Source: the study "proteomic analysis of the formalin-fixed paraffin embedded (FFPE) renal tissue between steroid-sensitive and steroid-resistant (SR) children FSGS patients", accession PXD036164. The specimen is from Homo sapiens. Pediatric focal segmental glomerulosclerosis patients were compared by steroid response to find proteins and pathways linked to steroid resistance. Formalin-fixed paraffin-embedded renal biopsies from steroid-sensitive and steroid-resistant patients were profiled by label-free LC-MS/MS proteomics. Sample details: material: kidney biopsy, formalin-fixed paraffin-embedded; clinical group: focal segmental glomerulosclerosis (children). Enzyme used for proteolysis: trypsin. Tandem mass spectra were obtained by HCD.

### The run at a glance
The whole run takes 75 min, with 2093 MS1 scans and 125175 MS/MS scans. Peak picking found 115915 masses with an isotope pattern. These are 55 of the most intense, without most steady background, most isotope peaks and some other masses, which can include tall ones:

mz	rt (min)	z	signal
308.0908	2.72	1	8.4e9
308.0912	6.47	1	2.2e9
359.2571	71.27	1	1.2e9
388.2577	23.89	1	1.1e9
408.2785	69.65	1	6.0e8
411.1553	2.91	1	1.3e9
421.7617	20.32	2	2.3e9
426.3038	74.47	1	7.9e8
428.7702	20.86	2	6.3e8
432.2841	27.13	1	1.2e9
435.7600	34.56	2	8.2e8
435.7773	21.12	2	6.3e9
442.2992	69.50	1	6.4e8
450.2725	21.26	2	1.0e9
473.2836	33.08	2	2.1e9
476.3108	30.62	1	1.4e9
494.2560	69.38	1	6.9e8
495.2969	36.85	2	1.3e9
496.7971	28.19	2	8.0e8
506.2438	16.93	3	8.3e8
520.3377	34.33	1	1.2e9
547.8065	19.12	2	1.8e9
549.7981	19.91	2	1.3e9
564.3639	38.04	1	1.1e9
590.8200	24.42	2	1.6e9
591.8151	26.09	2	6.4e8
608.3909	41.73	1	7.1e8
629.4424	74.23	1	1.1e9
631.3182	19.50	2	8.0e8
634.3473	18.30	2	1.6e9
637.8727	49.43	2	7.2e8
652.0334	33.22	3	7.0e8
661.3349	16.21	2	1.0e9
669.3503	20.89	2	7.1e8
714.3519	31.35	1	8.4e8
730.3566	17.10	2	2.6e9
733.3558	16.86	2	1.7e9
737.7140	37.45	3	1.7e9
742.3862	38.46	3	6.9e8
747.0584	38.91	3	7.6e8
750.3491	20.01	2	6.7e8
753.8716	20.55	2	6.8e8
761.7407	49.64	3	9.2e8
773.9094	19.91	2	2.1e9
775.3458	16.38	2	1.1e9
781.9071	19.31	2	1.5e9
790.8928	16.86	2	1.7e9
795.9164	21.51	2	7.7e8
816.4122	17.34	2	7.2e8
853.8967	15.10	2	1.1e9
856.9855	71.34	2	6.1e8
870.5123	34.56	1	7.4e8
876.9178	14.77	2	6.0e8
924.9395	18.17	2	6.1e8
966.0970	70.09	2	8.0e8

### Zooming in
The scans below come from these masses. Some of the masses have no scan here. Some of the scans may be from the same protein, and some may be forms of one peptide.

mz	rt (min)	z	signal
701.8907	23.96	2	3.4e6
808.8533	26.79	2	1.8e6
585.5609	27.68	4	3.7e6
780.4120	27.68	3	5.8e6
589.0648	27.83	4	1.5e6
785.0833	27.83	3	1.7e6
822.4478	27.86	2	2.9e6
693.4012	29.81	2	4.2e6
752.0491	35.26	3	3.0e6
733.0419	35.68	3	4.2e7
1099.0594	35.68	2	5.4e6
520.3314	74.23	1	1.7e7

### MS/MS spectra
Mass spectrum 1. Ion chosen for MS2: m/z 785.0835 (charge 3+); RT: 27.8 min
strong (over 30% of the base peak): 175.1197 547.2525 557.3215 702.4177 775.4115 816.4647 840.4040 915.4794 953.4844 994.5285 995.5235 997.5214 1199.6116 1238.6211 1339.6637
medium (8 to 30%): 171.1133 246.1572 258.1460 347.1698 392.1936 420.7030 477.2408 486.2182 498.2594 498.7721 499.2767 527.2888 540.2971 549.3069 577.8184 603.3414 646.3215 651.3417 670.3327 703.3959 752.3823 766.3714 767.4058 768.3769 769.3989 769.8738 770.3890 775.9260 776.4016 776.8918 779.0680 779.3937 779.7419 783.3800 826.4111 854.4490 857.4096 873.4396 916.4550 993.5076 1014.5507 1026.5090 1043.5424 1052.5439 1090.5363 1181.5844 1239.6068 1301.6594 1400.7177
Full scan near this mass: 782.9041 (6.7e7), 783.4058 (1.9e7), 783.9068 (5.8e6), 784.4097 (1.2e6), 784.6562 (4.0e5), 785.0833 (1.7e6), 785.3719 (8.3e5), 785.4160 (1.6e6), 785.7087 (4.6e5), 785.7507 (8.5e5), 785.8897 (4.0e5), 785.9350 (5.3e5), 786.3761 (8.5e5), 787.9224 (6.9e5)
Possible identities:
1. K[Dimethyl]TFPTVNPTTGEVIGHVAEGDR - 0.85
Interpreted peaks: [(175.1197, "y1"), (347.1698, "y3"), (547.2525, "y5"), (646.3215, "y6"), (783.3800, "y7"), (392.1936, "y7^2"), (840.4040, "y8"), (420.7030, "y8^2"), (953.4844, "y9"), (477.2408, "y9^2"), (1052.5439, "y10"), (1181.5844, "y11"), (1238.6211, "y12"), (1339.6637, "y13"), (670.3327, "y13^2"), (769.3989, "y15^2"), (826.4111, "y16^2"), (603.3414, "b5"), (702.4177, "b6"), (816.4647, "b7"), (1014.5507, "b9"), (1301.6594, "b12"), (651.3417, "b12^2"), (1400.7177, "b13"), (854.4490, "b16^2"), (1090.5363, "y21-NH3^2"), (997.5214, "b9-NH3"), (498.7721, "b9-H2O^2"), (499.2767, "b9-NH3^2"), (549.3069, "b10-H2O^2"), (577.8184, "b11-H2O^2"), (995.5235, "b19-NH3^2"), (779.0680, "prec-H2O^3"), (779.3937, "prec-NH3^3"), (171.1133, "int(IG)"), (486.2182, "int(PTTGE)")]

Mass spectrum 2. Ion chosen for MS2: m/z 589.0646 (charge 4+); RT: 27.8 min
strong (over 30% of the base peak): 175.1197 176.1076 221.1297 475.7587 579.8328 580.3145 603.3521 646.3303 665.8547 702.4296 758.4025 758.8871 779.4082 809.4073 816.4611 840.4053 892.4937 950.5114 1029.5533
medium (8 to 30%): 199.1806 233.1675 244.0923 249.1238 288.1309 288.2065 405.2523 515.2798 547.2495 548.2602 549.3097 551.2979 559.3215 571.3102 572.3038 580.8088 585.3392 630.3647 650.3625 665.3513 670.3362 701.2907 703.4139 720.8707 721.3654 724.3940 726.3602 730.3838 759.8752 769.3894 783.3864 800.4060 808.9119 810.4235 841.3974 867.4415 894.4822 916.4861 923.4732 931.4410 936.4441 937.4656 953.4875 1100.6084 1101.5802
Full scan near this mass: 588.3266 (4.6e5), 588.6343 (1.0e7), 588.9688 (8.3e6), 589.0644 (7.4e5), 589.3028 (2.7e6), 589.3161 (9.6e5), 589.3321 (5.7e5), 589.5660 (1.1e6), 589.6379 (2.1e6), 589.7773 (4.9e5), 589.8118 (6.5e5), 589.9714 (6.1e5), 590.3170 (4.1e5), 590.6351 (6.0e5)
Same neutral mass as scan 1, at another charge and at about the same time. Shared peaks include that scan's y1, y5, y6, y7, y8, y9, y13^2 and y15^2.
Possible identities:
1. K[Dimethyl]TFPTVNPTTGEVIGHVAEGDR - 0.85
Interpreted peaks: [(175.1197, "y1"), (547.2495, "y5"), (646.3303, "y6"), (783.3864, "y7"), (840.4053, "y8"), (953.4875, "y9"), (670.3362, "y13^2"), (720.8707, "y14^2"), (769.3894, "y15^2"), (405.2523, "b3"), (603.3521, "b5"), (702.4296, "b6"), (816.4611, "b7"), (936.4441, "y9-NH3"), (867.4415, "y17-NH3^2"), (585.3392, "b5-H2O"), (549.3097, "b10-H2O^2")]

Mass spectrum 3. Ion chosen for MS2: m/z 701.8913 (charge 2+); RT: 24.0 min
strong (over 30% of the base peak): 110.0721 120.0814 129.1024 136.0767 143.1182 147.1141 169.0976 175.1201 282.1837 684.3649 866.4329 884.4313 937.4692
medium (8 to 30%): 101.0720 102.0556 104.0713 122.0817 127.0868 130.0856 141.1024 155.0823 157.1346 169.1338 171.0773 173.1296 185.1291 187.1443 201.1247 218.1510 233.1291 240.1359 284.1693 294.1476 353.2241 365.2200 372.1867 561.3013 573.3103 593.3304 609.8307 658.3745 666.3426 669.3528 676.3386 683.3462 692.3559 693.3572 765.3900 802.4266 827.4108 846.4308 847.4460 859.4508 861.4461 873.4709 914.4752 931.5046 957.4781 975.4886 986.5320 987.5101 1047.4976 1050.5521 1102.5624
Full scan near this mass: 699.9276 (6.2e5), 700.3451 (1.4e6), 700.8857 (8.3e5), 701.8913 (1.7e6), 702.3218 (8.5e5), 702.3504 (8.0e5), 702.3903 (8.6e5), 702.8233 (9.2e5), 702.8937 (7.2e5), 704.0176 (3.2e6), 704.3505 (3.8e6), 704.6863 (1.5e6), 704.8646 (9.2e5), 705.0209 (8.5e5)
Possible identities:
1. LAPALATGN[Deamidated]TVVM[Oxidation]K - 0.95
Interpreted peaks: [(147.1141, "y1"), (294.1476, "y2"), (593.3304, "y5"), (765.3900, "y7"), (866.4329, "y8"), (937.4692, "y9"), (1050.5521, "y10"), (561.3013, "y11^2"), (609.8307, "y12^2"), (185.1291, "b2"), (282.1837, "b3"), (353.2241, "b4"), (129.1024, "y1-H2O"), (130.0856, "y1-NH3"), (873.4709, "y9-CH4SO"), (157.1346, "a2"), (240.1359, "int(APA)")]

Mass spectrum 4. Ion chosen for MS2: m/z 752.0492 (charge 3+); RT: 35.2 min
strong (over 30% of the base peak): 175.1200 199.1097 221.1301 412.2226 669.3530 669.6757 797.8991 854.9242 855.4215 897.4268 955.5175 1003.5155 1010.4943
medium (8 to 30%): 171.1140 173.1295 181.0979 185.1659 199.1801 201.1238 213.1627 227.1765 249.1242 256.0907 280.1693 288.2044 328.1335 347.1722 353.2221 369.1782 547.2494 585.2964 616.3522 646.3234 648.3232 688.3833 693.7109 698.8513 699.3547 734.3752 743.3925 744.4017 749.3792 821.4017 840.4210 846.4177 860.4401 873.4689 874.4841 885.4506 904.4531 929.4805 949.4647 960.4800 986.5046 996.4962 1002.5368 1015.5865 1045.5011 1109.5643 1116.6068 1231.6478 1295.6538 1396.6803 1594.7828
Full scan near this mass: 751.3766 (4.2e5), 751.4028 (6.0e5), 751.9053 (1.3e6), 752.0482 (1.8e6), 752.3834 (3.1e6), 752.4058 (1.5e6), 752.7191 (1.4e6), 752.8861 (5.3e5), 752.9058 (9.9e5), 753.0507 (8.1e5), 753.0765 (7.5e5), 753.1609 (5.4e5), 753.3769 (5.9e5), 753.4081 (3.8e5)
Compared with scan 1, this peptide measures about 99.10 Da lighter. Recurring here: that scan's y1, y3, y5 and y6.
Possible identities:
1. TFPTVNPTTGEVIGH[Carbamidomethyl]VAEGDR - 0.75
Interpreted peaks: [(175.1200, "y1"), (347.1722, "y3"), (547.2494, "y5"), (646.3234, "y6"), (897.4268, "y8"), (1010.4943, "y9"), (1109.5643, "y10"), (1295.6538, "y12"), (648.3232, "y12^2"), (1396.6803, "y13"), (698.8513, "y13^2"), (749.3792, "y14^2"), (1594.7828, "y15"), (797.8991, "y15^2"), (854.9242, "y16^2"), (904.4531, "y17^2"), (1003.5155, "y19^2"), (249.1242, "b2"), (846.4177, "y16-NH3^2"), (840.4210, "b8-H2O"), (221.1301, "a2"), (171.1140, "int(IG)"), (173.1295, "int(TV-CO)"), (181.0979, "int(PT-H2O)"), (185.1659, "int(VI-CO)"), (199.1097, "int(PT)"), (201.1238, "int(TV)"), (213.1627, "int(VI)"), (412.2226, "int(PTVN)"), (699.3547, "y13^2 iso1"), (855.4215, "y16^2 iso1")]

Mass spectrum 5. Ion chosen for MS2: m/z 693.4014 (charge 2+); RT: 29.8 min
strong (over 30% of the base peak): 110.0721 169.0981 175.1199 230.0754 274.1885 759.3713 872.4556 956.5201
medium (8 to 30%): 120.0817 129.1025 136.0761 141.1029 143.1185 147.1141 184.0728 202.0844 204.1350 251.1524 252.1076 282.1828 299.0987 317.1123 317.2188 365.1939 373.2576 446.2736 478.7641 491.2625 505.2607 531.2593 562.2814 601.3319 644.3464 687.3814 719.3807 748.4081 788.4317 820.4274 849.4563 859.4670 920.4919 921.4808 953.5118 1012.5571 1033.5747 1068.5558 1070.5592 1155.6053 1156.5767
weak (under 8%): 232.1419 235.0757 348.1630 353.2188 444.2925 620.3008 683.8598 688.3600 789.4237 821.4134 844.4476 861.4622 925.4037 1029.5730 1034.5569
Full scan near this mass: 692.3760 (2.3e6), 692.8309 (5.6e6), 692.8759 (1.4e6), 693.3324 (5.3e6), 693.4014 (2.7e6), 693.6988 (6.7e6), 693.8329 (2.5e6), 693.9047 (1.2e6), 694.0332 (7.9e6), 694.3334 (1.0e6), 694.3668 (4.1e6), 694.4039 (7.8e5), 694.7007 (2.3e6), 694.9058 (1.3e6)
Relative to scan 3, this peptide measures about 16.98 Da lighter. Shared peaks include that scan's b3, b4 and y1. Shifted by that mass, divided by the ion's charge: that scan's y7 to 748.4081, y8 to 849.4563, y9 to 920.4919, y10 to 1033.5747, y12^2 to 601.3319.
Possible identities:
1. LAPALATGNTVVMK - 0.90
Interpreted peaks: [(147.1141, "y1"), (748.4081, "y7"), (849.4563, "y8"), (920.4919, "y9"), (1033.5747, "y10"), (601.3319, "y12^2"), (282.1828, "b3"), (353.2188, "b4"), (129.1025, "y1-H2O")]
Further peaks fit a co-eluting peptide: NDSFTTC[Carbamidomethyl]IELGK [z=2] - y2 204.1350, b3 317.1123, y3 317.2188, y6 719.3807, y7 820.4274, y8 921.4808

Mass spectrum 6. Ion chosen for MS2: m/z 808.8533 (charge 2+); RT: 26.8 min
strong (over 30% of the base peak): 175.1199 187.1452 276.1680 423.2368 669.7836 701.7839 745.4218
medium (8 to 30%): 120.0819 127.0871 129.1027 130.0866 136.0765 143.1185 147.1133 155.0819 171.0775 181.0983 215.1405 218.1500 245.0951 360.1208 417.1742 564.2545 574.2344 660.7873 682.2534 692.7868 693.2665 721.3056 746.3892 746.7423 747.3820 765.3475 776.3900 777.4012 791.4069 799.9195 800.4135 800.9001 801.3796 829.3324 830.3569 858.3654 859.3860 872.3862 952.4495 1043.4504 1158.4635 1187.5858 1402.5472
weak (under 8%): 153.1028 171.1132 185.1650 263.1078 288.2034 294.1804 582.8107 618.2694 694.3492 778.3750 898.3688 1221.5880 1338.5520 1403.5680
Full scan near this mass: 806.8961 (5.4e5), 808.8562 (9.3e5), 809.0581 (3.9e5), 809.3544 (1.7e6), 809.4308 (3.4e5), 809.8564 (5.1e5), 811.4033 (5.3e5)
Possible identities:
1. TIPM[Oxidation]DGQHFC[Trioxidation]FTR - 0.85
2. TIP[Oxidation]MDGQHFC[Trioxidation]FTR - 0.05
The site of the modification is ambiguous.
Interpreted peaks under the best match: [(175.1199, "y1"), (276.1680, "y2"), (423.2368, "y3"), (574.2344, "y4"), (721.3056, "y5"), (858.3654, "y6"), (1158.4635, "y9"), (1402.5472, "y11"), (701.7839, "y11^2"), (215.1405, "b2"), (1043.4504, "b9"), (1338.5520, "y11-CH4SO"), (669.7836, "y11-CH4SO^2"), (692.7868, "y11-H2O^2"), (693.2665, "y11-NH3^2"), (294.1804, "b3-H2O"), (187.1452, "a2"), (245.0951, "int(PM[Oxidation])"), (120.0819, "imm. F")]

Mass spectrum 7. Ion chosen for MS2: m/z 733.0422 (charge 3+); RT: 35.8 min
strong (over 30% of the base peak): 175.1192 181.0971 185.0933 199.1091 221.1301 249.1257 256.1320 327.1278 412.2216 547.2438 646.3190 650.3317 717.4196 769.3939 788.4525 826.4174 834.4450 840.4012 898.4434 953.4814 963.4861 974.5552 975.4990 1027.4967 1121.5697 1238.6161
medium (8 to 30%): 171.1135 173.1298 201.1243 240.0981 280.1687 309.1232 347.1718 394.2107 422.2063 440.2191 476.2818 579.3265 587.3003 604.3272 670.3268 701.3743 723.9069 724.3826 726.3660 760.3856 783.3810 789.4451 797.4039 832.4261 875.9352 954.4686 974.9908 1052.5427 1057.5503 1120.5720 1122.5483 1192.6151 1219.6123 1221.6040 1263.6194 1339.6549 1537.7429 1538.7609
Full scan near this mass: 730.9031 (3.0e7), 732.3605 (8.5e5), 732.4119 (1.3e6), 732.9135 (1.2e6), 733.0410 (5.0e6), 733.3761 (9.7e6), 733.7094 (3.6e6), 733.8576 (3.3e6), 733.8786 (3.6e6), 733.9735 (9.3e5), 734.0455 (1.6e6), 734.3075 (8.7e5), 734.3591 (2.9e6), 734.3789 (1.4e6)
Relative to scan 1, the neutral mass is about 156.12 Da lighter. Shared peaks include scan 1's y8, y9, y10, y12, y13, y13^2, y15^2 and y16^2.
Possible identities:
1. TFPTVNPTTGEVIGHVAEGDR - 0.99
Interpreted peaks: [(175.1192, "y1"), (347.1718, "y3"), (547.2438, "y5"), (646.3190, "y6"), (783.3810, "y7"), (840.4012, "y8"), (953.4814, "y9"), (1052.5427, "y10"), (1238.6161, "y12"), (1339.6549, "y13"), (670.3268, "y13^2"), (1537.7429, "y15"), (769.3939, "y15^2"), (826.4174, "y16^2"), (875.9352, "y17^2"), (974.9908, "y19^2"), (650.3317, "y19^3"), (249.1257, "b2"), (954.4686, "b19^2"), (1221.6040, "y12-NH3"), (760.3856, "y15-H2O^2"), (221.1301, "a2"), (412.2216, "int(PTVN)")]

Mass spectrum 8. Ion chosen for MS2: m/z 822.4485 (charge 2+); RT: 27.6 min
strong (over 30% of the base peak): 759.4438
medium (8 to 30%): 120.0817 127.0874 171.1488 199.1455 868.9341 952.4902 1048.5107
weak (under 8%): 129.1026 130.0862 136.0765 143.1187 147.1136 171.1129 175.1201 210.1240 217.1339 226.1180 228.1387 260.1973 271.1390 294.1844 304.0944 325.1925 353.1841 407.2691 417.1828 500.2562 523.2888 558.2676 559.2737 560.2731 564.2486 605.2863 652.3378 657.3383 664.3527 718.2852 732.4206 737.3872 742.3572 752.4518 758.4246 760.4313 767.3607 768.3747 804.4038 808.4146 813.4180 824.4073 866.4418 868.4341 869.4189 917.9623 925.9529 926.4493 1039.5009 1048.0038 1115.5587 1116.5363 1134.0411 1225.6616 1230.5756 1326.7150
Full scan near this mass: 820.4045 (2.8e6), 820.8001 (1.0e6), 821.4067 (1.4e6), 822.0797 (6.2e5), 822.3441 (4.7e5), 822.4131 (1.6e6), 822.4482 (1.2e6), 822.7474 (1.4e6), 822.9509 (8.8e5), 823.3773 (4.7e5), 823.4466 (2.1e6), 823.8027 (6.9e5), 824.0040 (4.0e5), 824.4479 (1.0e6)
Possible identities:
1. VAFTGSTEVGH[Carbamidomethyl]LIQK - 0.35
Interpreted peaks: [(147.1136, "y1"), (752.4518, "y6"), (1225.6616, "y11"), (1326.7150, "y12"), (737.3872, "y13^2"), (171.1129, "b2"), (129.1026, "y1-H2O"), (130.0862, "y1-NH3"), (143.1187, "a2"), (120.0817, "imm. F")]

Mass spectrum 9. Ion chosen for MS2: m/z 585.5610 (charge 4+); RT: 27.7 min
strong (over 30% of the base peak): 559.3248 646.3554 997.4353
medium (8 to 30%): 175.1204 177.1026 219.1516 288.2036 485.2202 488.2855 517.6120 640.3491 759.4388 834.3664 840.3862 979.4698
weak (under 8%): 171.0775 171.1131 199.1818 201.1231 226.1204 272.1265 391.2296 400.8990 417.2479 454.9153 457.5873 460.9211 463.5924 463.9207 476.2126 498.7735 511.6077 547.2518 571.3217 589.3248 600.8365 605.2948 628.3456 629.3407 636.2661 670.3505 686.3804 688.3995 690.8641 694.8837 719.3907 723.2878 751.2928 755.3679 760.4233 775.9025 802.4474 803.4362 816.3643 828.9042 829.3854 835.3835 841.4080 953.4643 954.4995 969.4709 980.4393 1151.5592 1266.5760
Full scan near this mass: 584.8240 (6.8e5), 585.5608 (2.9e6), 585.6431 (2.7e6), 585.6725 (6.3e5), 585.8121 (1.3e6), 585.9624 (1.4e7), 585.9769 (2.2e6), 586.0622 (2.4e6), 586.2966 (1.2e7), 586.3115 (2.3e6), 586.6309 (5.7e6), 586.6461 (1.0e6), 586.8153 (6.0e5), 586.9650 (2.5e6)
Possible identities:
1. K[Methyl]TFPTVNPTTGEVIGHVAEGDR - 0.40
Interpreted peaks: [(175.1204, "y1"), (476.2126, "y4"), (547.2518, "y5"), (840.3862, "y8"), (953.4643, "y9"), (391.2296, "b3"), (488.2855, "b4"), (589.3248, "b5"), (688.3995, "b6"), (802.4474, "b7"), (571.3217, "b5-H2O")]

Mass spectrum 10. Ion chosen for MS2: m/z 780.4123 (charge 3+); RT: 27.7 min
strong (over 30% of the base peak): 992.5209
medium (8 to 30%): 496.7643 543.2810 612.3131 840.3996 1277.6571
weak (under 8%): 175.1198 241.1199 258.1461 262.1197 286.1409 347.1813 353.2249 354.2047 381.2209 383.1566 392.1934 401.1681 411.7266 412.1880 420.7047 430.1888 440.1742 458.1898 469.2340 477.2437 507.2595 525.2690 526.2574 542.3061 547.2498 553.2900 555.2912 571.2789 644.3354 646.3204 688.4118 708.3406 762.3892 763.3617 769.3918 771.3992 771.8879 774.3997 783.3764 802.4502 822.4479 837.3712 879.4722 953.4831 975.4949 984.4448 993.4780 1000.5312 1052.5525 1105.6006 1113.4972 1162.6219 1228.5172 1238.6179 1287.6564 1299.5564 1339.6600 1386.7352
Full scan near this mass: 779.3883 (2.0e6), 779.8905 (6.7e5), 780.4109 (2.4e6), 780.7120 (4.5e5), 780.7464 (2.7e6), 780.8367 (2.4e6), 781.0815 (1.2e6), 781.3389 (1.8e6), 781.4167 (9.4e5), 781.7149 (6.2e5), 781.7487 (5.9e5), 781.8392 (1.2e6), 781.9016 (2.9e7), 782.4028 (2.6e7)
Relative to scan 1, this peptide measures about 14.01 Da lighter. The peaks in common include that scan's y8, y8^2, y9, y9^2, y10, y12, y13 and y15^2. Shifted by that mass, divided by the ion's charge: scan 1's b6 to 688.4118, b7 to 802.4502, b12 to 1287.6564, b12^2 to 644.3354.
Possible identities:
1. K[Methyl]TFPTVNPTTGEVIGHVAEGDR - 0.80
Interpreted peaks: [(175.1198, "y1"), (547.2498, "y5"), (646.3204, "y6"), (783.3764, "y7"), (392.1934, "y7^2"), (840.3996, "y8"), (420.7047, "y8^2"), (953.4831, "y9"), (477.2437, "y9^2"), (1052.5525, "y10"), (1238.6179, "y12"), (1339.6600, "y13"), (769.3918, "y15^2"), (688.4118, "b6"), (802.4502, "b7"), (1287.6564, "b12"), (644.3354, "b12^2"), (1386.7352, "b13"), (412.1880, "y8-NH3^2"), (774.3997, "prec-H2O^3"), (286.1409, "int(GEV)")]

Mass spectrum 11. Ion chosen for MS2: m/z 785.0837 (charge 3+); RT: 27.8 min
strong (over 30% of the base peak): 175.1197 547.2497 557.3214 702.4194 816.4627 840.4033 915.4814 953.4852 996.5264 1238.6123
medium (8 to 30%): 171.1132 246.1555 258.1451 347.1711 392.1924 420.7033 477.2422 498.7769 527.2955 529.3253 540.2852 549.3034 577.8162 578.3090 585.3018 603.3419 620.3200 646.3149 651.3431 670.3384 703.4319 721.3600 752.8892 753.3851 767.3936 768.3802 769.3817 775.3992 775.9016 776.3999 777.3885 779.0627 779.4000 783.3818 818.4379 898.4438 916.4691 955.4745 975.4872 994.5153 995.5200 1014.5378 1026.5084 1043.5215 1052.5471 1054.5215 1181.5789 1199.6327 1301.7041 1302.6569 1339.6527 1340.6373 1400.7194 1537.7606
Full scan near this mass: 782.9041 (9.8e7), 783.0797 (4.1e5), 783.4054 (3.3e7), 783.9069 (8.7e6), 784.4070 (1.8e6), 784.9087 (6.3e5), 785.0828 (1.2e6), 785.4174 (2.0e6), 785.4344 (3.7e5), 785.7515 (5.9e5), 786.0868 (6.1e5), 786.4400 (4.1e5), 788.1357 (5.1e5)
Same neutral mass as scan 2, at another charge and at about the same time. The peaks in common include that scan's y1, y5, y6, y7, y8, y9, y13^2 and y15^2.
Possible identities:
1. K[Dimethyl]TFPTVNPTTGEVIGHVAEGDR - 0.80
Interpreted peaks: [(175.1197, "y1"), (347.1711, "y3"), (547.2497, "y5"), (646.3149, "y6"), (783.3818, "y7"), (392.1924, "y7^2"), (840.4033, "y8"), (420.7033, "y8^2"), (953.4852, "y9"), (477.2422, "y9^2"), (1052.5471, "y10"), (1181.5789, "y11"), (1238.6123, "y12"), (1339.6527, "y13"), (670.3384, "y13^2"), (1537.7606, "y15"), (769.3817, "y15^2"), (603.3419, "b5"), (702.4194, "b6"), (816.4627, "b7"), (651.3431, "b12^2"), (1400.7194, "b13"), (498.7769, "b9-H2O^2"), (549.3034, "b10-H2O^2"), (577.8162, "b11-H2O^2"), (578.3090, "b11-NH3^2"), (995.5200, "b19-NH3^2"), (779.0627, "prec-H2O^3"), (779.4000, "prec-NH3^3"), (171.1132, "int(IG)")]

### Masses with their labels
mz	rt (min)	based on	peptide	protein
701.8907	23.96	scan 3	LAPALATGN[Deamidated]TVVM[Oxidation]K	ALDH1B1
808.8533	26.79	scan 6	TIPM[Oxidation]DGQHFC[Trioxidation]FTR (site uncertain)	ALDH1B1
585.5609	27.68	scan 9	K[Methyl]TFPTVNPTTGEVIGHVAEGDR (only a guess)	ALDH1B1, if the peptide is right
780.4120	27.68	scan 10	K[Methyl]TFPTVNPTTGEVIGHVAEGDR (uncertain)	ALDH1B1, if the peptide is right
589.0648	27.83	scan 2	K[Dimethyl]TFPTVNPTTGEVIGHVAEGDR	ALDH1B1
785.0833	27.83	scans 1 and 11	K[Dimethyl]TFPTVNPTTGEVIGHVAEGDR	ALDH1B1
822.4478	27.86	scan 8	VAFTGSTEVGH[Carbamidomethyl]LIQK (only a guess)	ALDH1B1, if the peptide is right
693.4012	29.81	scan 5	LAPALATGNTVVMK	ALDH1B1
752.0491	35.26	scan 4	TFPTVNPTTGEVIGH[Carbamidomethyl]VAEGDR (uncertain)	ALDH1B1, if the peptide is right
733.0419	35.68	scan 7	TFPTVNPTTGEVIGHVAEGDR	ALDH1B1
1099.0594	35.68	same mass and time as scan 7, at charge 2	TFPTVNPTTGEVIGHVAEGDR	ALDH1B1
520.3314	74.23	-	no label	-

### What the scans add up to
- Scans 1, 2, 3, 5, 6 and 7: 4 peptides of Aldehyde dehydrogenase X, mitochondrial (ALDH1B1, P30837). These scans cover residues 52-73, 160-172 and 196-209 of its 517 residues. Scans 4, 8, 9, 10 and 11 may belong here too.